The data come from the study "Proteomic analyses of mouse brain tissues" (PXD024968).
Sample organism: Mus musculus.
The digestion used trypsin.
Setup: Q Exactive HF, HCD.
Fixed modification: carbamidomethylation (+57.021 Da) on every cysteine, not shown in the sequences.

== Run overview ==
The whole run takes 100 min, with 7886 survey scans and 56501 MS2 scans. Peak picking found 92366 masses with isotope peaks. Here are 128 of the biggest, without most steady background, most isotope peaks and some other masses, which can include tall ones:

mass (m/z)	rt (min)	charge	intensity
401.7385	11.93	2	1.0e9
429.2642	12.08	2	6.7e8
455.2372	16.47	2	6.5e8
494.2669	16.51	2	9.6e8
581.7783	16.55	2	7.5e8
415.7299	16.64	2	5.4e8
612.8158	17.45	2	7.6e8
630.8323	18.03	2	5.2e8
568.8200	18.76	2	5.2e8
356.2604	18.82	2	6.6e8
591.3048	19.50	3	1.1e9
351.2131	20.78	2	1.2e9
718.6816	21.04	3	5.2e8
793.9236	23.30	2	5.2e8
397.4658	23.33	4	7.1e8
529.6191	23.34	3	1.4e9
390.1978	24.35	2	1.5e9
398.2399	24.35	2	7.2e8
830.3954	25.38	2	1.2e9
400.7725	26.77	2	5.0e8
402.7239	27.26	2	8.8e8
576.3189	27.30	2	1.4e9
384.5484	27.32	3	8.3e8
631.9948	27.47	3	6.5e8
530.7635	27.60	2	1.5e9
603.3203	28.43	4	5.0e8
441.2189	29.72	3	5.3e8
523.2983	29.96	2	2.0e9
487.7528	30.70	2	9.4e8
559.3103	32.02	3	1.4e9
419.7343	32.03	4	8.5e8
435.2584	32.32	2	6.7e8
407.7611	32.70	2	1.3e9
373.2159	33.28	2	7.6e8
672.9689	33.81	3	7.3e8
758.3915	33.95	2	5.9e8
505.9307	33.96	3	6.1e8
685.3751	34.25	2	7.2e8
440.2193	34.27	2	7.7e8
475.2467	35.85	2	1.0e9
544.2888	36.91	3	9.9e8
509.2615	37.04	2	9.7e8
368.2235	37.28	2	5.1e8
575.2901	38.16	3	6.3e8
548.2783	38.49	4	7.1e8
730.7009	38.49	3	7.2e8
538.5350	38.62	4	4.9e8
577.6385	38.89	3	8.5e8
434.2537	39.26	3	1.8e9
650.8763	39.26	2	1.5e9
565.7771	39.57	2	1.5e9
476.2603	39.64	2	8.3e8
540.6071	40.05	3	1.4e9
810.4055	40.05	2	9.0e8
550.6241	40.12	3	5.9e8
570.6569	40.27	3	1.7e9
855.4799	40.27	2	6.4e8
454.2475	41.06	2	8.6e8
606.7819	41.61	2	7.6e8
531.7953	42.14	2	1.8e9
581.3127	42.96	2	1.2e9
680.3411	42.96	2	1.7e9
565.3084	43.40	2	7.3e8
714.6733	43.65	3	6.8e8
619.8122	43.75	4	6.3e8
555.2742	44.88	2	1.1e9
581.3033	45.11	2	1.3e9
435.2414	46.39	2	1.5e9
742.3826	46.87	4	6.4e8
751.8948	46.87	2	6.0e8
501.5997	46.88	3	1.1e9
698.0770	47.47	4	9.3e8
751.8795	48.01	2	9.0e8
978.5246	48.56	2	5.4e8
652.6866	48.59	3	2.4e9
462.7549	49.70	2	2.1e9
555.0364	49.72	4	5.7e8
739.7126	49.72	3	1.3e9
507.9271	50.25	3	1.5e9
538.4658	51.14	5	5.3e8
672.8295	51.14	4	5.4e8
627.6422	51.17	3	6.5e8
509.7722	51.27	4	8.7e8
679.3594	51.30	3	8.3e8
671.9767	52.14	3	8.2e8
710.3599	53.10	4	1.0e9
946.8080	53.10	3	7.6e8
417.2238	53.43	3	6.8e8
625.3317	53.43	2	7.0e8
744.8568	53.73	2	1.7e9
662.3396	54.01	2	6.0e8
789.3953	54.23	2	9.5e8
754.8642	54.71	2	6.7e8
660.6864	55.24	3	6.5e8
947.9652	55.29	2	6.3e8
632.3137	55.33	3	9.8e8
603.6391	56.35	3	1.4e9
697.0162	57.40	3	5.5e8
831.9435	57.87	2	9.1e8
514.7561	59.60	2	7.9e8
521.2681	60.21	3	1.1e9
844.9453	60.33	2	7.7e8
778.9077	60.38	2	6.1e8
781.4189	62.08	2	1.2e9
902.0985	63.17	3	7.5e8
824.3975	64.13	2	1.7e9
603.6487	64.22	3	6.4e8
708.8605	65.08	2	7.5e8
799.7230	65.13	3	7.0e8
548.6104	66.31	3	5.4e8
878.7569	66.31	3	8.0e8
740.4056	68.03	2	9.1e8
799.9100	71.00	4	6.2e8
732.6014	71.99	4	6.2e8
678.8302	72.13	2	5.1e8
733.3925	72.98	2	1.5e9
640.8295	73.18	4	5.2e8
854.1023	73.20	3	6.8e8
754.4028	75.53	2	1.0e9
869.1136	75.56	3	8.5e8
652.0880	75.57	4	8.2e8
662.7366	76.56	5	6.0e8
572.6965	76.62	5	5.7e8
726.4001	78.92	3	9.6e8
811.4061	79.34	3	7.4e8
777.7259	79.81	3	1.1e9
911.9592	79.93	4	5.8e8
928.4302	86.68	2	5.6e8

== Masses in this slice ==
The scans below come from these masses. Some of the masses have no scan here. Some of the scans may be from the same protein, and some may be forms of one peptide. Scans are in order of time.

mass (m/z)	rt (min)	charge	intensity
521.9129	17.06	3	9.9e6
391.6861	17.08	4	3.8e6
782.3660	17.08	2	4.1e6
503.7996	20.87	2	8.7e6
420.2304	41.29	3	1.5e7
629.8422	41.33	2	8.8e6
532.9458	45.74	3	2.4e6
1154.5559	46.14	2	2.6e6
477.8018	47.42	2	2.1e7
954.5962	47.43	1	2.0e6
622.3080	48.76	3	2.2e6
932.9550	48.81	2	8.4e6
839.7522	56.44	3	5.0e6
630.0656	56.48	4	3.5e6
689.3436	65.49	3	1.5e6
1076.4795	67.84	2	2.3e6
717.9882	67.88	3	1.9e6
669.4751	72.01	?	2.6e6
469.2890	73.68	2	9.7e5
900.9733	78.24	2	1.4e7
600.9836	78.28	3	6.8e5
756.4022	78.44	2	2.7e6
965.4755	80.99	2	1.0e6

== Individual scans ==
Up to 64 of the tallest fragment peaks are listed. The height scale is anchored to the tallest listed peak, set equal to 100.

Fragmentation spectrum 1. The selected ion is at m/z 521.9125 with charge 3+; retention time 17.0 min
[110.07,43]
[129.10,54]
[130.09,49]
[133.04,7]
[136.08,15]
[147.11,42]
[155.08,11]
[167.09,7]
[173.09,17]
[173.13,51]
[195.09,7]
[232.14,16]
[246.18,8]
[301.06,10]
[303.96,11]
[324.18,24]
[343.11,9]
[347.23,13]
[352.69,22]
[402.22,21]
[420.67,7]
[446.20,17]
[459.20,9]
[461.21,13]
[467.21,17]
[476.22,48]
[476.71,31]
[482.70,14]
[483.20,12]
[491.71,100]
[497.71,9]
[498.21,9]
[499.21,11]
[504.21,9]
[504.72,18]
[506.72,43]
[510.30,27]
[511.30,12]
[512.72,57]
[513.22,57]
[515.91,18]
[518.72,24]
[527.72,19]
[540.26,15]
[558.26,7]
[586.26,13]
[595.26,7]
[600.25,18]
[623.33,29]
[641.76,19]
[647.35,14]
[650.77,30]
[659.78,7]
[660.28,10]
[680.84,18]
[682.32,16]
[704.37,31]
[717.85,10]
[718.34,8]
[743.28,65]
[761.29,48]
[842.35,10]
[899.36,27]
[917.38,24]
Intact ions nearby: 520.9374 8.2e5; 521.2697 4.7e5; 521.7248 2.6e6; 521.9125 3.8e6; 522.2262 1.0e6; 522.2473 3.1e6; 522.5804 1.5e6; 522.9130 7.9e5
Candidate: EACREDVGHYTVK (high)
From: Titin (Ttn, A2ASS6)
Fragment assignments:
[110.07,43] [H immonium]
[129.10,54] [y1-H2O]
[130.09,49] [y1-NH3]
[133.04,7] [C(cam) immonium]
[136.08,15] [Y immonium]
[147.11,42] [y1]
[155.08,11] [?]
[167.09,7] [int(GH-CO)]
[173.09,17] [a2]
[173.13,51] [?]
[195.09,7] [int(GH)]
[232.14,16] [?]
[246.18,8] [y2]
[301.06,10] [?]
[303.96,11] [?]
[324.18,24] [y5 2+]
[343.11,9] [b3-H2O]
[347.23,13] [y3]
[352.69,22] [y6 2+]
[402.22,21] [y7 2+]
[420.67,7] [?]
[446.20,17] [?]
[459.20,9] [int(GHYT)]
[461.21,13] [?]
[467.21,17] [?]
[476.22,48] [?]
[476.71,31] [?]
[482.70,14] [?]
[483.20,12] [?]
[491.71,100] [?]
[497.71,9] [?]
[498.21,9] [?]
[499.21,11] [b4-H2O]
[504.21,9] [?]
[504.72,18] [?]
[506.72,43] [?]
[510.30,27] [?]
[511.30,12] [?]
[512.72,57] [?]
[513.22,57] [?]
[515.91,18] [prec-H2O 3+]
[518.72,24] [b9-H2O 2+]
[527.72,19] [b9 2+]
[540.26,15] [?]
[558.26,7] [?]
[586.26,13] [?]
[595.26,7] [?]
[600.25,18] [b10-H2O 2+]
[623.33,29] [?]
[641.76,19] [?]
[647.35,14] [y5]
[650.77,30] [b11-H2O 2+]
[659.78,7] [b11 2+]
[660.28,10] [b11 2+ isotope]
[680.84,18] [?]
[682.32,16] [y11 2+]
[704.37,31] [y6]
[717.85,10] [y12 2+]
[718.34,8] [?]
[743.28,65] [b6-H2O]
[761.29,48] [b6]
[842.35,10] [b7-H2O]
[899.36,27] [b8-H2O]
[917.38,24] [b8]

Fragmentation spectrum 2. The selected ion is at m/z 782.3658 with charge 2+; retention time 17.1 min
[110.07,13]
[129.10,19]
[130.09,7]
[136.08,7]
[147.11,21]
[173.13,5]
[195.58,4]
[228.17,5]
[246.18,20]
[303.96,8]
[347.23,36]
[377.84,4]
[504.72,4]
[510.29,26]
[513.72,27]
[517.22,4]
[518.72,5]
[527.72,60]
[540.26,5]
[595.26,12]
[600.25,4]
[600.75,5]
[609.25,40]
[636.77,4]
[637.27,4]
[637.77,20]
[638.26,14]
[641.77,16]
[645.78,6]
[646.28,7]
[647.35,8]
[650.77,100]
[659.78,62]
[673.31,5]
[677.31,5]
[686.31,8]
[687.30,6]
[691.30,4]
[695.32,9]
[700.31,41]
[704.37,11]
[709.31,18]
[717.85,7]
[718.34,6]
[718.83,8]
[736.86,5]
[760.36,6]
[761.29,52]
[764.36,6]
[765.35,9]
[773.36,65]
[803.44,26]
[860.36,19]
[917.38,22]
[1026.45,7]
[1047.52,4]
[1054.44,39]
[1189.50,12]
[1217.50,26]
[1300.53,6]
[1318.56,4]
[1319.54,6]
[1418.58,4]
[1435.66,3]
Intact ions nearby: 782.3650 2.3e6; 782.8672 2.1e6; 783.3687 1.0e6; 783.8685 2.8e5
The same neutral mass as scan 1, in a different charge state and at about the same time. Recurring here: scan 1's b9 2+, b11 2+, y1, y2, y3, y5, y6 and y12 2+.
Candidate: EACREDVGHYTVK (high)
From: Titin (Ttn, A2ASS6)
Fragment assignments:
[110.07,13] [H immonium]
[129.10,19] [y1-H2O]
[130.09,7] [y1-NH3]
[136.08,7] [Y immonium]
[147.11,21] [y1]
[173.13,5] [?]
[195.58,4] [?]
[228.17,5] [y2-H2O]
[246.18,20] [y2]
[303.96,8] [?]
[347.23,36] [y3]
[377.84,4] [?]
[504.72,4] [?]
[510.29,26] [y4]
[513.72,27] [?]
[517.22,4] [b4]
[518.72,5] [b9-H2O 2+]
[527.72,60] [b9 2+]
[540.26,5] [?]
[595.26,12] [?]
[600.25,4] [b10-H2O 2+]
[600.75,5] [b10-H2O 2+ isotope]
[609.25,40] [b10 2+]
[636.77,4] [?]
[637.27,4] [?]
[637.77,20] [?]
[638.26,14] [?]
[641.77,16] [?]
[645.78,6] [?]
[646.28,7] [?]
[647.35,8] [y5]
[650.77,100] [b11-H2O 2+]
[659.78,62] [b11 2+]
[673.31,5] [?]
[677.31,5] [?]
[686.31,8] [?]
[687.30,6] [?]
[691.30,4] [?]
[695.32,9] [?]
[700.31,41] [b12-H2O 2+]
[704.37,11] [y6]
[709.31,18] [b12 2+]
[717.85,7] [y12 2+]
[718.34,6] [?]
[718.83,8] [?]
[736.86,5] [?]
[760.36,6] [?]
[761.29,52] [b6]
[764.36,6] [?]
[765.35,9] [?]
[773.36,65] [prec-H2O 2+]
[803.44,26] [y7]
[860.36,19] [b7]
[917.38,22] [b8]
[1026.45,7] [a9]
[1047.52,4] [y9]
[1054.44,39] [b9]
[1189.50,12] [?]
[1217.50,26] [b10]
[1300.53,6] [?]
[1318.56,4] [b11]
[1319.54,6] [?]
[1418.58,4] [?]
[1435.66,3] [?]

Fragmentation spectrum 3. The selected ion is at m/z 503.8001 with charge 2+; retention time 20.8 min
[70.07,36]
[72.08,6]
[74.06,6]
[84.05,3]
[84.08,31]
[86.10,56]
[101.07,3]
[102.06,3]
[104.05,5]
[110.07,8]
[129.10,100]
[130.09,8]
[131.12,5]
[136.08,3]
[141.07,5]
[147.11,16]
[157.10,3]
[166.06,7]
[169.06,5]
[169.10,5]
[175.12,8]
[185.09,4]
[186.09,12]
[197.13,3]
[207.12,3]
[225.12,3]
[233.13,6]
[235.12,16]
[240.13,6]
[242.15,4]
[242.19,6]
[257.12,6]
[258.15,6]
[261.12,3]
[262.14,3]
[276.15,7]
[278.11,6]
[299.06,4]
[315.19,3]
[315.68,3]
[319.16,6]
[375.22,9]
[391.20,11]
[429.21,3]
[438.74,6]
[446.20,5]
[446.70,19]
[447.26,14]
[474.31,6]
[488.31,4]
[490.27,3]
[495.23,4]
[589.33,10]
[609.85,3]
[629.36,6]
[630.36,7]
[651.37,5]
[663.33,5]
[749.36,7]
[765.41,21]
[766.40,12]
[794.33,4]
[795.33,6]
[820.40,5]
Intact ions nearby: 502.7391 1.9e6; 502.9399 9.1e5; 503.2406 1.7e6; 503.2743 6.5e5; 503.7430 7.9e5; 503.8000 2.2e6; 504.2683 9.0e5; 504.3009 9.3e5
Candidate: IKNYIVEK (high)
From: Titin (Ttn, A2ASS6)
Fragment assignments:
[70.07,36] [?]
[72.08,6] [V immonium]
[74.06,6] [?]
[84.05,3] [E-H2O immonium]
[84.08,31] [K-NH3 immonium]
[86.10,56] [L/I immonium]
[101.07,3] [?]
[102.06,3] [E immonium]
[104.05,5] [?]
[110.07,8] [?]
[129.10,100] [y1-H2O]
[130.09,8] [y1-NH3]
[131.12,5] [?]
[136.08,3] [Y immonium]
[141.07,5] [?]
[147.11,16] [y1]
[157.10,3] [?]
[166.06,7] [?]
[169.06,5] [?]
[169.10,5] [?]
[175.12,8] [?]
[185.09,4] [?]
[186.09,12] [?]
[197.13,3] [?]
[207.12,3] [?]
[225.12,3] [?]
[233.13,6] [?]
[235.12,16] [?]
[240.13,6] [?]
[242.15,4] [?]
[242.19,6] [b2]
[257.12,6] [?]
[258.15,6] [y2-H2O]
[261.12,3] [?]
[262.14,3] [?]
[276.15,7] [y2]
[278.11,6] [?]
[299.06,4] [?]
[315.19,3] [?]
[315.68,3] [?]
[319.16,6] [?]
[375.22,9] [y3]
[391.20,11] [int(NYI)]
[429.21,3] [?]
[438.74,6] [?]
[446.20,5] [?]
[446.70,19] [?]
[447.26,14] [y7 2+]
[474.31,6] [?]
[488.31,4] [y4]
[490.27,3] [int(NYIV)]
[495.23,4] [?]
[589.33,10] [?]
[609.85,3] [?]
[629.36,6] [?]
[630.36,7] [?]
[651.37,5] [y5]
[663.33,5] [?]
[749.36,7] [?]
[765.41,21] [y6]
[766.40,12] [?]
[794.33,4] [?]
[795.33,6] [?]
[820.40,5] [?]

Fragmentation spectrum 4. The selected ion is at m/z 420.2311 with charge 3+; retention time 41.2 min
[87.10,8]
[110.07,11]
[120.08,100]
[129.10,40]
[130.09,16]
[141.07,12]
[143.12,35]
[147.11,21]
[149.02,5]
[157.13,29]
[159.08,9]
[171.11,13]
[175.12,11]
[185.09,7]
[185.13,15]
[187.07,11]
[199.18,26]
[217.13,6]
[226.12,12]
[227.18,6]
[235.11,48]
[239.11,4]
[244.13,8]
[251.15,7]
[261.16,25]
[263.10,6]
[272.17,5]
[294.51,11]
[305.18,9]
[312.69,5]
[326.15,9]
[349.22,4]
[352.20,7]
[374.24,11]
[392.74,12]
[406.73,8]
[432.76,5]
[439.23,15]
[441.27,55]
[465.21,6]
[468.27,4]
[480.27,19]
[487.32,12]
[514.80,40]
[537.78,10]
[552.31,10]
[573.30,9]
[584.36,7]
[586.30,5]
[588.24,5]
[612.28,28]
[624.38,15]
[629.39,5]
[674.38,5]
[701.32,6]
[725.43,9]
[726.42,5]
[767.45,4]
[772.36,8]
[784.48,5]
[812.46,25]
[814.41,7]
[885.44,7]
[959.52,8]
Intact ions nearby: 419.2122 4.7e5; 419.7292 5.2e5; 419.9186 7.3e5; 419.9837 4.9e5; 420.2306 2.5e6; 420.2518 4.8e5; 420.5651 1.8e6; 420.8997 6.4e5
Candidate: IADFSTHLINK (high)
From: Titin (Ttn, A2ASS6)
Fragment assignments:
[87.10,8] [?]
[110.07,11] [H immonium]
[120.08,100] [F immonium]
[129.10,40] [y1-H2O]
[130.09,16] [y1-NH3]
[141.07,12] [?]
[143.12,35] [?]
[147.11,21] [y1]
[149.02,5] [?]
[157.13,29] [a2]
[159.08,9] [int(AD-CO)]
[171.11,13] [?]
[175.12,11] [?]
[185.09,7] [?]
[185.13,15] [b2]
[187.07,11] [int(AD)]
[199.18,26] [int(LI-CO)]
[217.13,6] [?]
[226.12,12] [?]
[227.18,6] [int(LI)]
[235.11,48] [int(FS)]
[239.11,4] [int(TH)]
[244.13,8] [y2-NH3]
[251.15,7] [int(HL)]
[261.16,25] [y2]
[263.10,6] [int(DF)]
[272.17,5] [?]
[294.51,11] [?]
[305.18,9] [?]
[312.69,5] [y5 2+]
[326.15,9] [int(STH)]
[349.22,4] [?]
[352.20,7] [int(THL)]
[374.24,11] [y3]
[392.74,12] [?]
[406.73,8] [y7 2+]
[432.76,5] [?]
[439.23,15] [int(STHL)]
[441.27,55] [?]
[465.21,6] [?]
[468.27,4] [?]
[480.27,19] [y8 2+]
[487.32,12] [y4]
[514.80,40] [?]
[537.78,10] [y9 2+]
[552.31,10] [?]
[573.30,9] [y10 2+]
[584.36,7] [?]
[586.30,5] [?]
[588.24,5] [?]
[612.28,28] [?]
[624.38,15] [y5]
[629.39,5] [?]
[674.38,5] [?]
[701.32,6] [?]
[725.43,9] [y6]
[726.42,5] [?]
[767.45,4] [?]
[772.36,8] [b7]
[784.48,5] [?]
[812.46,25] [y7]
[814.41,7] [?]
[885.44,7] [b8]
[959.52,8] [y8]

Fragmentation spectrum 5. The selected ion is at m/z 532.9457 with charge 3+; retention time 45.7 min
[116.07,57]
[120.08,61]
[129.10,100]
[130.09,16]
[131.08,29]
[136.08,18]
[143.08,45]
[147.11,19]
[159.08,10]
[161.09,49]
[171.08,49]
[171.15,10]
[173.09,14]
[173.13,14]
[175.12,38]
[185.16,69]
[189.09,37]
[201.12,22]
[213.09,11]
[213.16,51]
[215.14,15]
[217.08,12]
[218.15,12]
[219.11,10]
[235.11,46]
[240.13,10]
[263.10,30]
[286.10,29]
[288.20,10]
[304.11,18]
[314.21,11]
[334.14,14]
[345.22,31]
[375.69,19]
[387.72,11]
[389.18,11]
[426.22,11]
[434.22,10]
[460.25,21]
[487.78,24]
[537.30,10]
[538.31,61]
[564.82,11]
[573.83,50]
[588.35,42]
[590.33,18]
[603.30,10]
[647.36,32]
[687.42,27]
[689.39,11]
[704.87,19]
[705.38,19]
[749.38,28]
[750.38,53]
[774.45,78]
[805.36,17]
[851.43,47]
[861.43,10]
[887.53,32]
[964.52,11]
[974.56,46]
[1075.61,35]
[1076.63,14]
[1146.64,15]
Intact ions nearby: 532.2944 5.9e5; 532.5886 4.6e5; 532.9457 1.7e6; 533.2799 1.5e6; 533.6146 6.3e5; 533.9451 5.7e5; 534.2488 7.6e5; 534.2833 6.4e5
Candidate: STDFATSLSVKDAVR (high)
From: Titin (Ttn, A2ASS6)
Fragment assignments:
[116.07,57] [?]
[120.08,61] [F immonium]
[129.10,100] [?]
[130.09,16] [?]
[131.08,29] [?]
[136.08,18] [?]
[143.08,45] [?]
[147.11,19] [?]
[159.08,10] [?]
[161.09,49] [a2]
[171.08,49] [b2-H2O]
[171.15,10] [?]
[173.09,14] [int(AT)]
[173.13,14] [int(SL-CO)]
[175.12,38] [y1]
[185.16,69] [?]
[189.09,37] [b2]
[201.12,22] [int(SL)]
[213.09,11] [?]
[213.16,51] [?]
[215.14,15] [?]
[217.08,12] [int(TD)]
[218.15,12] [?]
[219.11,10] [int(FA)]
[235.11,46] [int(DF-CO)]
[240.13,10] [?]
[263.10,30] [int(DF)]
[286.10,29] [b3-H2O]
[288.20,10] [?]
[304.11,18] [b3]
[314.21,11] [?]
[334.14,14] [int(DFA)]
[345.22,31] [y3]
[375.69,19] [?]
[387.72,11] [y7 2+]
[389.18,11] [?]
[426.22,11] [?]
[434.22,10] [?]
[460.25,21] [y4]
[487.78,24] [y9 2+]
[537.30,10] [?]
[538.31,61] [y10 2+]
[564.82,11] [y11-H2O 2+]
[573.83,50] [y11 2+]
[588.35,42] [y5]
[590.33,18] [?]
[603.30,10] [?]
[647.36,32] [y12 2+]
[687.42,27] [y6]
[689.39,11] [?]
[704.87,19] [y13 2+]
[705.38,19] [?]
[749.38,28] [?]
[750.38,53] [?]
[774.45,78] [y7]
[805.36,17] [b8-H2O]
[851.43,47] [?]
[861.43,10] [?]
[887.53,32] [y8]
[964.52,11] [?]
[974.56,46] [y9]
[1075.61,35] [y10]
[1076.63,14] [?]
[1146.64,15] [y11]

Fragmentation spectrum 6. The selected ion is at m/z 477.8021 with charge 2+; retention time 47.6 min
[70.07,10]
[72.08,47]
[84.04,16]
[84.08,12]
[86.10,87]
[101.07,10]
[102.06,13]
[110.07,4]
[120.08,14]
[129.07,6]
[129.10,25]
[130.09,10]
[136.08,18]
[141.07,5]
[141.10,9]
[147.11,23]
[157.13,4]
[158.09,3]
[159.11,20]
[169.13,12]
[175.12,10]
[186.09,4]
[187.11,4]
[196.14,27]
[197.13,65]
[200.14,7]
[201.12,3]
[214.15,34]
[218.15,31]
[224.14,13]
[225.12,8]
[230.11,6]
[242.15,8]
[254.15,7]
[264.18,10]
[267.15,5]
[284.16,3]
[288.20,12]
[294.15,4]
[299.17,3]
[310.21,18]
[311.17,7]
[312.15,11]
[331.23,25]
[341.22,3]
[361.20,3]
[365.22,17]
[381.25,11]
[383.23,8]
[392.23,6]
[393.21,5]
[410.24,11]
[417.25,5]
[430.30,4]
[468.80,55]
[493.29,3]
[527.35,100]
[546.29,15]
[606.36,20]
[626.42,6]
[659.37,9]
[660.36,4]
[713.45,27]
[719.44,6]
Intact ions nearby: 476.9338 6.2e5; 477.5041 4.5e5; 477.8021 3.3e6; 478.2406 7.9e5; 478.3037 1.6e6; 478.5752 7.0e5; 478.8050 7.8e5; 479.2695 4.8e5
Candidate: QLSVPVIAK (high)
From: Titin (Ttn, A2ASS6)
Fragment assignments:
[70.07,10] [P immonium]
[72.08,47] [V immonium]
[84.04,16] [Q-NH3 immonium]
[84.08,12] [K-NH3 immonium]
[86.10,87] [L/I immonium]
[101.07,10] [a1]
[102.06,13] [?]
[110.07,4] [?]
[120.08,14] [?]
[129.07,6] [?]
[129.10,25] [y1-H2O]
[130.09,10] [y1-NH3]
[136.08,18] [?]
[141.07,5] [?]
[141.10,9] [?]
[147.11,23] [y1]
[157.13,4] [?]
[158.09,3] [?]
[159.11,20] [int(SV-CO)]
[169.13,12] [int(VP-CO)]
[175.12,10] [?]
[186.09,4] [?]
[187.11,4] [int(SV)]
[196.14,27] [?]
[197.13,65] [int(VP)]
[200.14,7] [y2-H2O]
[201.12,3] [y2-NH3]
[214.15,34] [a2]
[218.15,31] [y2]
[224.14,13] [b2-H2O]
[225.12,8] [b2-NH3]
[230.11,6] [?]
[242.15,8] [b2]
[254.15,7] [?]
[264.18,10] [y5 2+]
[267.15,5] [?]
[284.16,3] [int(SVP)]
[288.20,12] [?]
[294.15,4] [?]
[299.17,3] [?]
[310.21,18] [int(PVI)]
[311.17,7] [b3-H2O]
[312.15,11] [b3-NH3]
[331.23,25] [y3]
[341.22,3] [?]
[361.20,3] [?]
[365.22,17] [?]
[381.25,11] [int(PVIA)]
[383.23,8] [int(SVPV)]
[392.23,6] [?]
[393.21,5] [?]
[410.24,11] [b4-H2O]
[417.25,5] [?]
[430.30,4] [y4]
[468.80,55] [prec-H2O 2+]
[493.29,3] [?]
[527.35,100] [y5]
[546.29,15] [?]
[606.36,20] [b6-H2O]
[626.42,6] [y6]
[659.37,9] [?]
[660.36,4] [?]
[713.45,27] [y7]
[719.44,6] [b7-H2O]
Another precursor seems to contribute: ANLM(ox)QAEIEELR (3+), giving 175.12: y1 | 186.09: b2 | 288.20: y2 | 299.17: b3 | 417.25: y3 | 546.29: y4 | 659.37: y5

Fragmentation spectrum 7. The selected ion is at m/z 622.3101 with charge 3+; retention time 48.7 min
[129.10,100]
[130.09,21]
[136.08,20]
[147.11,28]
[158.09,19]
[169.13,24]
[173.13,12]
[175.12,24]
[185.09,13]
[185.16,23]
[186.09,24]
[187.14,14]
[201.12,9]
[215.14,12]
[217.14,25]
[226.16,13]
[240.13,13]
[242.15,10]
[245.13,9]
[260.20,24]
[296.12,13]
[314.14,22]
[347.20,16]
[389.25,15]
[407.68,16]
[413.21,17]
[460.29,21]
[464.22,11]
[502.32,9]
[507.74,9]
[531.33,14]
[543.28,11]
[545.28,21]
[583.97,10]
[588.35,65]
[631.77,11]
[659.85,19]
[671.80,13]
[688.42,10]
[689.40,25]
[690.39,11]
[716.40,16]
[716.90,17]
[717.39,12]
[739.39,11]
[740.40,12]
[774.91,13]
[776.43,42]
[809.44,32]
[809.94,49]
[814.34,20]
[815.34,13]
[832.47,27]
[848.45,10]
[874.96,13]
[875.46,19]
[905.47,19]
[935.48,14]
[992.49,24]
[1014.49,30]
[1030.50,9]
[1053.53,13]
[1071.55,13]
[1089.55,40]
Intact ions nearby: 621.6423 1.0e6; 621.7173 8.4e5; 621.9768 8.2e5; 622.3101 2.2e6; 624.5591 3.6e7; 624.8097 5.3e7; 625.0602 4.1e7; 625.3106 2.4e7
Candidate: NAAGVFSEPSESTGAITAR (fairly high)
From: Titin (Ttn, A2ASS6)
Fragment assignments:
[129.10,100] [?]
[130.09,21] [?]
[136.08,20] [?]
[147.11,28] [?]
[158.09,19] [a2]
[169.13,24] [?]
[173.13,12] [?]
[175.12,24] [y1]
[185.09,13] [?]
[185.16,23] [?]
[186.09,24] [b2]
[187.14,14] [?]
[201.12,9] [?]
[215.14,12] [?]
[217.14,25] [?]
[226.16,13] [?]
[240.13,13] [?]
[242.15,10] [int(GAI)]
[245.13,9] [?]
[260.20,24] [?]
[296.12,13] [?]
[314.14,22] [b4]
[347.20,16] [y3]
[389.25,15] [?]
[407.68,16] [?]
[413.21,17] [b5]
[460.29,21] [y4]
[464.22,11] [?]
[502.32,9] [?]
[507.74,9] [?]
[531.33,14] [?]
[543.28,11] [?]
[545.28,21] [y11 2+]
[583.97,10] [?]
[588.35,65] [y6]
[631.77,11] [?]
[659.85,19] [?]
[671.80,13] [?]
[688.42,10] [?]
[689.40,25] [y7]
[690.39,11] [?]
[716.40,16] [?]
[716.90,17] [?]
[717.39,12] [?]
[739.39,11] [?]
[740.40,12] [?]
[774.91,13] [?]
[776.43,42] [y8]
[809.44,32] [?]
[809.94,49] [?]
[814.34,20] [?]
[815.34,13] [?]
[832.47,27] [?]
[848.45,10] [?]
[874.96,13] [?]
[875.46,19] [?]
[905.47,19] [y9]
[935.48,14] [?]
[992.49,24] [y10]
[1014.49,30] [?]
[1030.50,9] [?]
[1053.53,13] [?]
[1071.55,13] [y11-H2O]
[1089.55,40] [y11]
Another precursor seems to contribute: HFRDEELSCSVLELK (3+), giving 147.11: y1 | 260.20: y2 | 502.32: y4 | 688.42: y6 | 814.34: b6 | 848.45: y7 | 935.48: y8

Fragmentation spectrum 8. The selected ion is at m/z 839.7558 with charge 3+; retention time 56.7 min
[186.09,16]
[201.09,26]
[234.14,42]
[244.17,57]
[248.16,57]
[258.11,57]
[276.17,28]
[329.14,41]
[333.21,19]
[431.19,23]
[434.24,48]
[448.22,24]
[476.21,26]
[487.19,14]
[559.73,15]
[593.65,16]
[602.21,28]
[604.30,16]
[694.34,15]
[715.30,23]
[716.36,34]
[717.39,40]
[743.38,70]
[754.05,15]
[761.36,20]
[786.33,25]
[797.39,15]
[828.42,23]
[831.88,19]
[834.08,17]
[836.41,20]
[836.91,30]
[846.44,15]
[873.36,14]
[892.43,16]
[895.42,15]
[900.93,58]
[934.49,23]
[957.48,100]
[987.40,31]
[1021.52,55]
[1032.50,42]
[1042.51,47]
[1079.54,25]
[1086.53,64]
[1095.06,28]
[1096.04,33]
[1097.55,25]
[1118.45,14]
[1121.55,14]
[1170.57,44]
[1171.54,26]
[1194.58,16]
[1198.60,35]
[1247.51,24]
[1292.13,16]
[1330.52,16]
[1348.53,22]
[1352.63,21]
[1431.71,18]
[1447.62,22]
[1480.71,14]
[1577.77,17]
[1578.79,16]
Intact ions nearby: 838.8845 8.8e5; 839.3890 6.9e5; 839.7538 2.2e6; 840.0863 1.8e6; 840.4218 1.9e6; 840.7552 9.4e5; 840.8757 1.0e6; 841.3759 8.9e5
Candidate: AGEAFKLEADVSGRPPPTMEWTK (high)
From: Titin (Ttn, A2ASS6)
Fragment assignments:
[186.09,16] [?]
[201.09,26] [int(EA)]
[234.14,42] [?]
[244.17,57] [?]
[248.16,57] [y2]
[258.11,57] [b3]
[276.17,28] [int(FK)]
[329.14,41] [b4]
[333.21,19] [?]
[431.19,23] [?]
[434.24,48] [y3]
[448.22,24] [a5]
[476.21,26] [b5]
[487.19,14] [?]
[559.73,15] [?]
[593.65,16] [?]
[602.21,28] [?]
[604.30,16] [b6]
[694.34,15] [?]
[715.30,23] [?]
[716.36,34] [b14 2+]
[717.39,40] [b7]
[743.38,70] [y13 2+]
[754.05,15] [y20 3+]
[761.36,20] [?]
[786.33,25] [?]
[797.39,15] [?]
[828.42,23] [b8-H2O]
[831.88,19] [?]
[834.08,17] [prec-NH3 3+]
[836.41,20] [y15 2+]
[836.91,30] [y15 2+ isotope]
[846.44,15] [b8]
[873.36,14] [?]
[892.43,16] [y7]
[895.42,15] [?]
[900.93,58] [y16 2+]
[934.49,23] [?]
[957.48,100] [y17 2+]
[987.40,31] [?]
[1021.52,55] [y18 2+]
[1032.50,42] [b10]
[1042.51,47] [b20 2+]
[1079.54,25] [?]
[1086.53,64] [y9]
[1095.06,28] [y19 2+]
[1096.04,33] [?]
[1097.55,25] [?]
[1118.45,14] [?]
[1121.55,14] [?]
[1170.57,44] [?]
[1171.54,26] [?]
[1194.58,16] [?]
[1198.60,35] [?]
[1247.51,24] [?]
[1292.13,16] [?]
[1330.52,16] [?]
[1348.53,22] [?]
[1352.63,21] [?]
[1431.71,18] [b14]
[1447.62,22] [?]
[1480.71,14] [?]
[1577.77,17] [?]
[1578.79,16] [?]

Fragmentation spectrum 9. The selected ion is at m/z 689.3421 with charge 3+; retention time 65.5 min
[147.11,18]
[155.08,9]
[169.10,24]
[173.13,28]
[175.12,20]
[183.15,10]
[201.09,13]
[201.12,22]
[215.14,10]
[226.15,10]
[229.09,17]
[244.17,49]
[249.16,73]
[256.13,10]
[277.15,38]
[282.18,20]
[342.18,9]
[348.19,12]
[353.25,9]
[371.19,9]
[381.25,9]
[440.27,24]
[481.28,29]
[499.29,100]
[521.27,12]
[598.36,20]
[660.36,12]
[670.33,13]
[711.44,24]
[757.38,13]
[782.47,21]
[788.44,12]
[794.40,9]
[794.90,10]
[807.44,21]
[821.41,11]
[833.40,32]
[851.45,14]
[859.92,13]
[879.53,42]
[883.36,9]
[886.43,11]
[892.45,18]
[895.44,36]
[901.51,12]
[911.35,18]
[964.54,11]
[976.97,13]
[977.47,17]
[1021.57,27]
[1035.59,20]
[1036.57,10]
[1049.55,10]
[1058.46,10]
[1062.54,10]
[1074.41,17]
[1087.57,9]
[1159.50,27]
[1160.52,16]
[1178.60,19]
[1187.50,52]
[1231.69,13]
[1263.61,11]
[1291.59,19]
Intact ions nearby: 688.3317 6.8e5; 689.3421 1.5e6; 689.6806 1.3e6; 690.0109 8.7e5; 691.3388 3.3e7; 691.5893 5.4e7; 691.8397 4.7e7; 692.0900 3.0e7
Candidate: IYAMNSEGLGEPALVPGTPK with a sodium ion in place of a proton (+21.982 Da) (unlocalised) (fairly high)
From: Titin (Ttn, A2ASS6)
Fragment assignments:
[147.11,18] [y1]
[155.08,9] [int(PG)]
[169.10,24] [int(PA)]
[173.13,28] [?]
[175.12,20] [?]
[183.15,10] [?]
[201.09,13] [?]
[201.12,22] [?]
[215.14,10] [?]
[226.15,10] [y2-H2O]
[229.09,17] [?]
[244.17,49] [y2]
[249.16,73] [a2]
[256.13,10] [int(PGT)]
[277.15,38] [b2]
[282.18,20] [int(PAL)]
[342.18,9] [?]
[348.19,12] [b3]
[353.25,9] [?]
[371.19,9] [?]
[381.25,9] [int(PALV)]
[440.27,24] [y9 2+]
[481.28,29] [y5-H2O]
[499.29,100] [y5]
[521.27,12] [?]
[598.36,20] [y6]
[660.36,12] [?]
[670.33,13] [?]
[711.44,24] [y7]
[757.38,13] [?]
[782.47,21] [y8]
[788.44,12] [?]
[794.40,9] [y16 2+]
[794.90,10] [y16 2+ isotope]
[807.44,21] [?]
[821.41,11] [?]
[833.40,32] [?]
[851.45,14] [?]
[859.92,13] [y17 2+]
[879.53,42] [y9]
[883.36,9] [?]
[886.43,11] [y18-H2O 2+]
[892.45,18] [?]
[895.44,36] [y18 2+]
[901.51,12] [?]
[911.35,18] [?]
[964.54,11] [?]
[976.97,13] [y19 2+]
[977.47,17] [y19 2+ isotope]
[1021.57,27] [?]
[1035.59,20] [?]
[1036.57,10] [?]
[1049.55,10] [?]
[1058.46,10] [?]
[1062.54,10] [?]
[1074.41,17] [?]
[1087.57,9] [y11]
[1159.50,27] [a11]
[1160.52,16] [?]
[1178.60,19] [?]
[1187.50,52] [b11]
[1231.69,13] [?]
[1263.61,11] [?]
[1291.59,19] [?]

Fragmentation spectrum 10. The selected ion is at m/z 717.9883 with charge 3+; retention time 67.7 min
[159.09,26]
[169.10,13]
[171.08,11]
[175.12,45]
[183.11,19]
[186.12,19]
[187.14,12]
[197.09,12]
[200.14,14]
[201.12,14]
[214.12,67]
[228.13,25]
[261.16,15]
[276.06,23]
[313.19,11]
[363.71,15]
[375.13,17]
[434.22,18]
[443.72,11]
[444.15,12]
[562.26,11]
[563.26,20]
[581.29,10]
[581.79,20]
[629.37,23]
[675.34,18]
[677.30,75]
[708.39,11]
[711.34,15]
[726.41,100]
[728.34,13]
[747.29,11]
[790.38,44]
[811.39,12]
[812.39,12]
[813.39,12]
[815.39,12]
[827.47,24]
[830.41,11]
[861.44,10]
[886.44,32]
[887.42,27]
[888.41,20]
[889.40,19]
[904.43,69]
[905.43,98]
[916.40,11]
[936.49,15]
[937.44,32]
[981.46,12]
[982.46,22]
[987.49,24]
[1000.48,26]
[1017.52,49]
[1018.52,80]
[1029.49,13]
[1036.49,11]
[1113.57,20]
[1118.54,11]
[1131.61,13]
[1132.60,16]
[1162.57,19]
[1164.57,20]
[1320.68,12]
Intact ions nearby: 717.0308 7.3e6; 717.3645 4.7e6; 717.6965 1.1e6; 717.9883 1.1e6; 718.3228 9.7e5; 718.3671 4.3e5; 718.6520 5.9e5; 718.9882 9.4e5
Candidate: CDVSVGEWTMCTPPTGINK (high)
From: Titin (Ttn, A2ASS6)
Fragment assignments:
[159.09,26] [W immonium]
[169.10,13] [?]
[171.08,11] [?]
[175.12,45] [?]
[183.11,19] [?]
[186.12,19] [?]
[187.14,12] [?]
[197.09,12] [?]
[200.14,14] [?]
[201.12,14] [?]
[214.12,67] [?]
[228.13,25] [?]
[261.16,15] [y2]
[276.06,23] [b2]
[313.19,11] [?]
[363.71,15] [y7 2+]
[375.13,17] [b3]
[434.22,18] [?]
[443.72,11] [?]
[444.15,12] [b4-H2O]
[562.26,11] [?]
[563.26,20] [?]
[581.29,10] [?]
[581.79,20] [?]
[629.37,23] [y6]
[675.34,18] [?]
[677.30,75] [?]
[708.39,11] [y7-H2O]
[711.34,15] [?]
[726.41,100] [y7]
[728.34,13] [?]
[747.29,11] [b7]
[790.38,44] [?]
[811.39,12] [?]
[812.39,12] [?]
[813.39,12] [?]
[815.39,12] [?]
[827.47,24] [y8]
[830.41,11] [?]
[861.44,10] [?]
[886.44,32] [?]
[887.42,27] [?]
[888.41,20] [?]
[889.40,19] [y16 2+]
[904.43,69] [?]
[905.43,98] [?]
[916.40,11] [?]
[936.49,15] [?]
[937.44,32] [?]
[981.46,12] [?]
[982.46,22] [?]
[987.49,24] [y9]
[1000.48,26] [?]
[1017.52,49] [?]
[1018.52,80] [?]
[1029.49,13] [?]
[1036.49,11] [?]
[1113.57,20] [?]
[1118.54,11] [y10]
[1131.61,13] [?]
[1132.60,16] [?]
[1162.57,19] [?]
[1164.57,20] [?]
[1320.68,12] [?]

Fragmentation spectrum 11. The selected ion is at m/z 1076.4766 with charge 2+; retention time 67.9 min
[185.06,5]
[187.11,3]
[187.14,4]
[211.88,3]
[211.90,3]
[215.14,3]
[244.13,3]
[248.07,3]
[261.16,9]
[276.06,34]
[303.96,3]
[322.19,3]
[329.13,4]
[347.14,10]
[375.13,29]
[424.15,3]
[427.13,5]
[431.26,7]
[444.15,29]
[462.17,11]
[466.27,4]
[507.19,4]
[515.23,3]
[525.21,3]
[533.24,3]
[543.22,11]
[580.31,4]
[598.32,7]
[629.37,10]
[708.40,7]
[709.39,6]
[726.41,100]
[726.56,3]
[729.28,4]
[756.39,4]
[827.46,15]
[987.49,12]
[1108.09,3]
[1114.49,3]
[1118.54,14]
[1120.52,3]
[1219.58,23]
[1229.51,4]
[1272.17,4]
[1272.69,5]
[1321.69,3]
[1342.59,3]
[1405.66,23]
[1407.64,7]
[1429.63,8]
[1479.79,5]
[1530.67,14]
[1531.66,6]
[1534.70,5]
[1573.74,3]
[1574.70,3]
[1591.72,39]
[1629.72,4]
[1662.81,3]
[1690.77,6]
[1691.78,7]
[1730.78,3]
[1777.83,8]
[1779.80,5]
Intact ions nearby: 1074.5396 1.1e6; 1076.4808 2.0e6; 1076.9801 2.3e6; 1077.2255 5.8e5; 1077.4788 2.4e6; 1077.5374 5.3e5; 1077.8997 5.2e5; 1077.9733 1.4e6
Same neutral mass as scan 10, in a different charge state and at about the same time. The peaks in common include that scan's b2, b3, y2, y6, y7, y8, y9 and y10.
Candidate: CDVSVGEWTMCTPPTGINK (high)
From: Titin (Ttn, A2ASS6)
Fragment assignments:
[185.06,5] [?]
[187.11,3] [int(VS)]
[187.14,4] [?]
[211.88,3] [?]
[211.90,3] [?]
[215.14,3] [?]
[244.13,3] [y2-NH3]
[248.07,3] [a2]
[261.16,9] [y2]
[276.06,34] [b2]
[303.96,3] [?]
[322.19,3] [?]
[329.13,4] [?]
[347.14,10] [a3]
[375.13,29] [b3]
[424.15,3] [?]
[427.13,5] [?]
[431.26,7] [y4]
[444.15,29] [b4-H2O]
[462.17,11] [b4]
[466.27,4] [int(PPTGI)]
[507.19,4] [?]
[515.23,3] [?]
[525.21,3] [?]
[533.24,3] [?]
[543.22,11] [b5-H2O]
[580.31,4] [int(PPTGIN)]
[598.32,7] [?]
[629.37,10] [y6]
[708.40,7] [y7-H2O]
[709.39,6] [y7-NH3]
[726.41,100] [y7]
[726.56,3] [?]
[729.28,4] [b7-H2O]
[756.39,4] [?]
[827.46,15] [y8]
[987.49,12] [y9]
[1108.09,3] [?]
[1114.49,3] [?]
[1118.54,14] [y10]
[1120.52,3] [?]
[1219.58,23] [y11]
[1229.51,4] [?]
[1272.17,4] [?]
[1272.69,5] [?]
[1321.69,3] [?]
[1342.59,3] [?]
[1405.66,23] [y12]
[1407.64,7] [?]
[1429.63,8] [?]
[1479.79,5] [?]
[1530.67,14] [?]
[1531.66,6] [?]
[1534.70,5] [y13]
[1573.74,3] [?]
[1574.70,3] [y14-NH3]
[1591.72,39] [y14]
[1629.72,4] [?]
[1662.81,3] [?]
[1690.77,6] [y15]
[1691.78,7] [y15 isotope]
[1730.78,3] [?]
[1777.83,8] [y16]
[1779.80,5] [?]

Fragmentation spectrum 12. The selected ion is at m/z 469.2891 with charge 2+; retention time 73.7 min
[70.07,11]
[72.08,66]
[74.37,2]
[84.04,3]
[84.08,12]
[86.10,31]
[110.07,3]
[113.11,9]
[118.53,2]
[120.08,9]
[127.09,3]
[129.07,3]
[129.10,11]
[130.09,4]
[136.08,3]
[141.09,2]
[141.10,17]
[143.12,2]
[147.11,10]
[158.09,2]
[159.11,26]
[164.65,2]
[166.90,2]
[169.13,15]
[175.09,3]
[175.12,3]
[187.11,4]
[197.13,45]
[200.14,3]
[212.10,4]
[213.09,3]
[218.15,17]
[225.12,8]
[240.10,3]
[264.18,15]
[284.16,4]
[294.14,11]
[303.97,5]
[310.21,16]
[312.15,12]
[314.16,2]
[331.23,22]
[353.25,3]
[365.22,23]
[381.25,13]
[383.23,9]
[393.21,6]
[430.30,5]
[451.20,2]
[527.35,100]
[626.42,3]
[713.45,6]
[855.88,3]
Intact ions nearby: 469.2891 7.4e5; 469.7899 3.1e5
Relative to scan 6, this peptide measures about 17.03 Da lighter. Shared peaks include that scan's y1, y2, y3, y4, y5, y5 2+, y6 and y7. Moved by the same mass: scan 6's b2 to 225.12.
Candidate: (pyro)-QLSVPVIAK (high)
From: Titin (Ttn, A2ASS6)
Fragment assignments:
[70.07,11] [P immonium]
[72.08,66] [V immonium]
[74.37,2] [?]
[84.04,3] [a1]
[84.08,12] [K-NH3 immonium]
[86.10,31] [L/I immonium]
[110.07,3] [?]
[113.11,9] [?]
[118.53,2] [?]
[120.08,9] [?]
[127.09,3] [?]
[129.07,3] [?]
[129.10,11] [y1-H2O]
[130.09,4] [y1-NH3]
[136.08,3] [?]
[141.09,2] [?]
[141.10,17] [?]
[143.12,2] [?]
[147.11,10] [y1]
[158.09,2] [?]
[159.11,26] [int(SV-CO)]
[164.65,2] [?]
[166.90,2] [?]
[169.13,15] [?]
[175.09,3] [?]
[175.12,3] [?]
[187.11,4] [int(SV)]
[197.13,45] [a2]
[200.14,3] [y2-H2O]
[212.10,4] [?]
[213.09,3] [?]
[218.15,17] [y2]
[225.12,8] [b2]
[240.10,3] [?]
[264.18,15] [y5 2+]
[284.16,4] [a3]
[294.14,11] [b3-H2O]
[303.97,5] [?]
[310.21,16] [int(PVI)]
[312.15,12] [b3]
[314.16,2] [?]
[331.23,22] [y3]
[353.25,3] [?]
[365.22,23] [?]
[381.25,13] [int(PVIA)]
[383.23,9] [int(SVPV)]
[393.21,6] [b4-H2O]
[430.30,5] [y4]
[451.20,2] [?]
[527.35,100] [y5]
[626.42,3] [y6]
[713.45,6] [y7]
[855.88,3] [?]

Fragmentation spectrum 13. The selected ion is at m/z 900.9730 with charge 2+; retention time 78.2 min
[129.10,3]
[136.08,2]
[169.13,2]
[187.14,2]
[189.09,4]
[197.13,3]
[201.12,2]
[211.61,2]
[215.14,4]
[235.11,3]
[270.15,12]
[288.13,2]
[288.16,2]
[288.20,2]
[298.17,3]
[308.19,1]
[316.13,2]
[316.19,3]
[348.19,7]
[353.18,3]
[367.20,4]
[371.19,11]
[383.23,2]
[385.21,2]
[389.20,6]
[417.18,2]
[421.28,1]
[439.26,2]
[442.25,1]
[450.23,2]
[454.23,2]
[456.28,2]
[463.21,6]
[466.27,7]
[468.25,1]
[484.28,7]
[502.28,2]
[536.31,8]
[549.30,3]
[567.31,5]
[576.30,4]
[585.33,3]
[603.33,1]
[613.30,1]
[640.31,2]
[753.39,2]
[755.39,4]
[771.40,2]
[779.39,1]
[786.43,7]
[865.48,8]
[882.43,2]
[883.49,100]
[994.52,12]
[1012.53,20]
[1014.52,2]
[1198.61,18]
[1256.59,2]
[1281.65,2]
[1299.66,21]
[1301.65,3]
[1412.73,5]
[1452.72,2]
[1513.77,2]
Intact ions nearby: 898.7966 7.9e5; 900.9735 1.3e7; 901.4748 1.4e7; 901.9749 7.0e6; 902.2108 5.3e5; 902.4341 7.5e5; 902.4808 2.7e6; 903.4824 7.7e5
Candidate: TSVTLTWEPPLLDGGSK (high)
From: Titin (Ttn, A2ASS6)
Fragment assignments:
[129.10,3] [y1-H2O]
[136.08,2] [?]
[169.13,2] [?]
[187.14,2] [int(TL-CO)]
[189.09,4] [b2]
[197.13,3] [int(TL-H2O)]
[201.12,2] [int(VT)]
[211.61,2] [?]
[215.14,4] [int(TL)]
[235.11,3] [?]
[270.15,12] [b3-H2O]
[288.13,2] [?]
[288.16,2] [b3]
[288.20,2] [?]
[298.17,3] [int(TLT-H2O)]
[308.19,1] [int(PPL)]
[316.13,2] [int(WE)]
[316.19,3] [int(TLT)]
[348.19,7] [y4]
[353.18,3] [?]
[367.20,4] [?]
[371.19,11] [b4-H2O]
[383.23,2] [?]
[385.21,2] [y8-NH3 2+]
[389.20,6] [b4]
[417.18,2] [int(TWE)]
[421.28,1] [int(PPLL)]
[439.26,2] [int(PLLD)]
[442.25,1] [y9 2+]
[450.23,2] [?]
[454.23,2] [?]
[456.28,2] [?]
[463.21,6] [y5]
[466.27,7] [?]
[468.25,1] [?]
[484.28,7] [b5-H2O]
[502.28,2] [b5]
[536.31,8] [int(PPLLD)]
[549.30,3] [?]
[567.31,5] [?]
[576.30,4] [y6]
[585.33,3] [b6-H2O]
[603.33,1] [b6]
[613.30,1] [?]
[640.31,2] [?]
[753.39,2] [?]
[755.39,4] [?]
[771.40,2] [b7-H2O]
[779.39,1] [?]
[786.43,7] [y8]
[865.48,8] [y9-H2O]
[882.43,2] [?]
[883.49,100] [y9]
[994.52,12] [y10-H2O]
[1012.53,20] [y10]
[1014.52,2] [?]
[1198.61,18] [y11]
[1256.59,2] [?]
[1281.65,2] [y12-H2O]
[1299.66,21] [y12]
[1301.65,3] [?]
[1412.73,5] [y13]
[1452.72,2] [?]
[1513.77,2] [?]

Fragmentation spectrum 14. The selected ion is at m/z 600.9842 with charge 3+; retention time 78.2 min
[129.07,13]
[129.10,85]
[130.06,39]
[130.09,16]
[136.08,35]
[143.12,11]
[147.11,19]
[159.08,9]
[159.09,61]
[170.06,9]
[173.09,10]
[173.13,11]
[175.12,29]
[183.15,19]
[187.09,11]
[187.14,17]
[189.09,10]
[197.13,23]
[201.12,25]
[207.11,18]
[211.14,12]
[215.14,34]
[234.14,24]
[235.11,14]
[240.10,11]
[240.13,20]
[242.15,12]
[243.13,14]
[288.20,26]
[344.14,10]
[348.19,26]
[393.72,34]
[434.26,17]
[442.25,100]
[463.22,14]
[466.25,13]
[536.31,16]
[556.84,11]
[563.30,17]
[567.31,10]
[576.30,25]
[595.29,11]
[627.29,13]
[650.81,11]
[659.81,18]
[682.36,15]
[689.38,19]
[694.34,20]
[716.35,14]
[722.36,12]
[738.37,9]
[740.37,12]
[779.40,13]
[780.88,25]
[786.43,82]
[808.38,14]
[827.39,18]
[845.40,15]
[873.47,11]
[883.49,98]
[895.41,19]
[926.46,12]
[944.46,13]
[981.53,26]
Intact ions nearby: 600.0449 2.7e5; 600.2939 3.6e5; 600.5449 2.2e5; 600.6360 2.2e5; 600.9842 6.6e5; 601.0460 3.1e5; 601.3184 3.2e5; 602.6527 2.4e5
The same neutral mass as scan 13, at another charge and at about the same time. The peaks in common include scan 13's b2, y4, y5, y6, y8, y9 and y9 2+.
Candidate: TSVTLTWEPPLLDGGSK (high)
From: Titin (Ttn, A2ASS6)
Fragment assignments:
[129.07,13] [?]
[129.10,85] [y1-H2O]
[130.06,39] [?]
[130.09,16] [y1-NH3]
[136.08,35] [?]
[143.12,11] [?]
[147.11,19] [y1]
[159.08,9] [?]
[159.09,61] [W immonium]
[170.06,9] [?]
[173.09,10] [?]
[173.13,11] [?]
[175.12,29] [?]
[183.15,19] [?]
[187.09,11] [?]
[187.14,17] [?]
[189.09,10] [b2]
[197.13,23] [?]
[201.12,25] [?]
[207.11,18] [?]
[211.14,12] [?]
[215.14,34] [?]
[234.14,24] [y2]
[235.11,14] [?]
[240.10,11] [?]
[240.13,20] [?]
[242.15,12] [?]
[243.13,14] [?]
[288.20,26] [?]
[344.14,10] [?]
[348.19,26] [y4]
[393.72,34] [y8 2+]
[434.26,17] [?]
[442.25,100] [y9 2+]
[463.22,14] [y5]
[466.25,13] [?]
[536.31,16] [int(PPLLD)]
[556.84,11] [?]
[563.30,17] [?]
[567.31,10] [?]
[576.30,25] [y6]
[595.29,11] [?]
[627.29,13] [?]
[650.81,11] [?]
[659.81,18] [?]
[682.36,15] [?]
[689.38,19] [y7]
[694.34,20] [?]
[716.35,14] [?]
[722.36,12] [?]
[738.37,9] [?]
[740.37,12] [?]
[779.40,13] [?]
[780.88,25] [?]
[786.43,82] [y8]
[808.38,14] [?]
[827.39,18] [?]
[845.40,15] [?]
[873.47,11] [?]
[883.49,98] [y9]
[895.41,19] [?]
[926.46,12] [?]
[944.46,13] [?]
[981.53,26] [?]

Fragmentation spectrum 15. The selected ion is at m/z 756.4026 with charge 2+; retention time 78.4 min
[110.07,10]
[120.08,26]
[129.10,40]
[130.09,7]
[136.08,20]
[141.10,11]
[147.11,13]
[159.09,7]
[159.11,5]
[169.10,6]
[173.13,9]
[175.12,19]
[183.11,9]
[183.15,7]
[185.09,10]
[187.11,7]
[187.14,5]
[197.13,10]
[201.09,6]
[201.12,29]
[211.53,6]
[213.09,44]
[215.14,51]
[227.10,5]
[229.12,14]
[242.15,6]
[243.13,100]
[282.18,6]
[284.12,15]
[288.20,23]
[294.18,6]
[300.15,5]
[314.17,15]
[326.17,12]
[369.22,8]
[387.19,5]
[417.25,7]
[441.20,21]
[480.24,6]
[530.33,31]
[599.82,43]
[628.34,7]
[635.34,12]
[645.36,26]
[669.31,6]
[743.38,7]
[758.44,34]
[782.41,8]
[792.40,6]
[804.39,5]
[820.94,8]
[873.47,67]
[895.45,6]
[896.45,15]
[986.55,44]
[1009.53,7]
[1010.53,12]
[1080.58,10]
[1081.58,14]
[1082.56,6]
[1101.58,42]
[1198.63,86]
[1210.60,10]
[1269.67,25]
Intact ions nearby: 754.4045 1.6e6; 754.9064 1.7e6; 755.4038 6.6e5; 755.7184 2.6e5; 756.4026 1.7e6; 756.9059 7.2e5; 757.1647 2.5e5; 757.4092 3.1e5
Candidate: LEAPDIDLDLELR (high)
From: Titin (Ttn, A2ASS6)
Fragment assignments:
[110.07,10] [?]
[120.08,26] [?]
[129.10,40] [?]
[130.09,7] [?]
[136.08,20] [?]
[141.10,11] [int(AP-CO)]
[147.11,13] [?]
[159.09,7] [?]
[159.11,5] [?]
[169.10,6] [int(AP)]
[173.13,9] [?]
[175.12,19] [y1]
[183.11,9] [?]
[183.15,7] [?]
[185.09,10] [int(PD-CO)]
[187.11,7] [?]
[187.14,5] [?]
[197.13,10] [?]
[201.09,6] [int(EA)]
[201.12,29] [int(DI-CO)]
[211.53,6] [?]
[213.09,44] [int(PD)]
[215.14,51] [a2]
[227.10,5] [?]
[229.12,14] [int(DI)]
[242.15,6] [?]
[243.13,100] [b2]
[282.18,6] [?]
[284.12,15] [int(APD)]
[288.20,23] [y2]
[294.18,6] [?]
[300.15,5] [?]
[314.17,15] [b3]
[326.17,12] [int(PDI)]
[369.22,8] [?]
[387.19,5] [?]
[417.25,7] [y3]
[441.20,21] [int(PDID)]
[480.24,6] [?]
[530.33,31] [y4]
[599.82,43] [y10 2+]
[628.34,7] [?]
[635.34,12] [y11 2+]
[645.36,26] [y5]
[669.31,6] [int(PDIDLD)]
[743.38,7] [?]
[758.44,34] [y6]
[782.41,8] [?]
[792.40,6] [?]
[804.39,5] [?]
[820.94,8] [?]
[873.47,67] [y7]
[895.45,6] [?]
[896.45,15] [?]
[986.55,44] [y8]
[1009.53,7] [?]
[1010.53,12] [?]
[1080.58,10] [?]
[1081.58,14] [?]
[1082.56,6] [?]
[1101.58,42] [y9]
[1198.63,86] [y10]
[1210.60,10] [?]
[1269.67,25] [y11]

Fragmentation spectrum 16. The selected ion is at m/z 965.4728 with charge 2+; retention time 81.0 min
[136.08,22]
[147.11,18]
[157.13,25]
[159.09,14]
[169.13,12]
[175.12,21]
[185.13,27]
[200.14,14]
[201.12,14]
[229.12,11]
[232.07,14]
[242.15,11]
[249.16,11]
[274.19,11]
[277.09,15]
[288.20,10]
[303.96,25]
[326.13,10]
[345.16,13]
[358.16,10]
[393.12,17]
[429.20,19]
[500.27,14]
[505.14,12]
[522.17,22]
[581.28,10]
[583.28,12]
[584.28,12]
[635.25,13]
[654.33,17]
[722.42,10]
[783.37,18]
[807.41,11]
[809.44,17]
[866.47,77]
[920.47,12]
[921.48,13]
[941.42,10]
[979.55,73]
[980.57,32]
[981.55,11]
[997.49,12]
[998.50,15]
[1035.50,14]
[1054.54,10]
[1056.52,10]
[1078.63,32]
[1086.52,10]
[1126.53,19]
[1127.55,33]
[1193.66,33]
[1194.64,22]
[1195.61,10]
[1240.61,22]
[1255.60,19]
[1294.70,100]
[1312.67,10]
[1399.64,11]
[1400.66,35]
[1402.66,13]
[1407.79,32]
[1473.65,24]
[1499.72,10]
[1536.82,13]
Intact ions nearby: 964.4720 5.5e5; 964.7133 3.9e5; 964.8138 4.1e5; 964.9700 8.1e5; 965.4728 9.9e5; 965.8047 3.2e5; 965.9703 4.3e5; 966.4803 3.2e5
Candidate: LEADVSGRPPPTM(ox)EWTK (low)
From: Titin (Ttn, A2ASS6), if the peptide is right
Fragment assignments:
[136.08,22] [?]
[147.11,18] [y1]
[157.13,25] [?]
[159.09,14] [W immonium]
[169.13,12] [?]
[175.12,21] [?]
[185.13,27] [?]
[200.14,14] [?]
[201.12,14] [?]
[229.12,11] [?]
[232.07,14] [?]
[242.15,11] [?]
[249.16,11] [?]
[274.19,11] [?]
[277.09,15] [?]
[288.20,10] [?]
[303.96,25] [?]
[326.13,10] [?]
[345.16,13] [?]
[358.16,10] [?]
[393.12,17] [?]
[429.20,19] [b4]
[500.27,14] [?]
[505.14,12] [?]
[522.17,22] [?]
[581.28,10] [?]
[583.28,12] [?]
[584.28,12] [?]
[635.25,13] [?]
[654.33,17] [?]
[722.42,10] [?]
[783.37,18] [?]
[807.41,11] [?]
[809.44,17] [?]
[866.47,77] [?]
[920.47,12] [?]
[921.48,13] [?]
[941.42,10] [?]
[979.55,73] [?]
[980.57,32] [?]
[981.55,11] [?]
[997.49,12] [?]
[998.50,15] [?]
[1035.50,14] [?]
[1054.54,10] [?]
[1056.52,10] [?]
[1078.63,32] [?]
[1086.52,10] [?]
[1126.53,19] [?]
[1127.55,33] [?]
[1193.66,33] [?]
[1194.64,22] [?]
[1195.61,10] [?]
[1240.61,22] [y10-H2O]
[1255.60,19] [?]
[1294.70,100] [?]
[1312.67,10] [?]
[1399.64,11] [?]
[1400.66,35] [?]
[1402.66,13] [y12]
[1407.79,32] [?]
[1473.65,24] [?]
[1499.72,10] [?]
[1536.82,13] [?]

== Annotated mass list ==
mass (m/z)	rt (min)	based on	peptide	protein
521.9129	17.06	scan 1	EACREDVGHYTVK	Ttn
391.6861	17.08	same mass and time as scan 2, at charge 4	EACREDVGHYTVK	Ttn
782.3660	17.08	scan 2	EACREDVGHYTVK	Ttn
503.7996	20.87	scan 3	IKNYIVEK	Ttn
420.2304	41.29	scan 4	IADFSTHLINK	Ttn
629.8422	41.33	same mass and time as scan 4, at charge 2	IADFSTHLINK	Ttn
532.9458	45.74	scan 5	STDFATSLSVKDAVR	Ttn
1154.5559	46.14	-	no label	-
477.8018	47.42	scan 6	QLSVPVIAK	Ttn
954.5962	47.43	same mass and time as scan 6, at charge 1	QLSVPVIAK	Ttn
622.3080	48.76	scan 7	NAAGVFSEPSESTGAITAR	Ttn
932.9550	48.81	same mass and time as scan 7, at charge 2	NAAGVFSEPSESTGAITAR	Ttn
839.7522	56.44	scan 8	AGEAFKLEADVSGRPPPTMEWTK	Ttn
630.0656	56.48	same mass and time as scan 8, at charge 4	AGEAFKLEADVSGRPPPTMEWTK	Ttn
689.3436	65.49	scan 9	IYAMNSEGLGEPALVPGTPK, carrying a sodium ion in place of a proton (+21.982 Da) at an undetermined site	Ttn
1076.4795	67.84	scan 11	CDVSVGEWTMCTPPTGINK	Ttn
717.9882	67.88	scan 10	CDVSVGEWTMCTPPTGINK	Ttn
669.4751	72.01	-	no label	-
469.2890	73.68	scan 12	(pyro)-QLSVPVIAK	Ttn
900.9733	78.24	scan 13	TSVTLTWEPPLLDGGSK	Ttn
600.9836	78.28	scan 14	TSVTLTWEPPLLDGGSK	Ttn
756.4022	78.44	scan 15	LEAPDIDLDLELR	Ttn
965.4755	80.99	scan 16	LEADVSGRPPPTM(ox)EWTK (uncertain)	Ttn, if the peptide is right

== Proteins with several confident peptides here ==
- Scans 1, 2, 3, 4, 5, 6, 7, 8, 9, 10, 11, 12, 13, 14 and 15: 11 peptides of Titin (Ttn, A2ASS6). These scans cover residues 23264-23286, 23301-23311, 23620-23639, 23755-23779, 23923-23931, 23998-24010, 24306-24324, 24383-24397, 24666-24684 and 24726-24738 of its 35213 residues. Scan 16 may belong here too.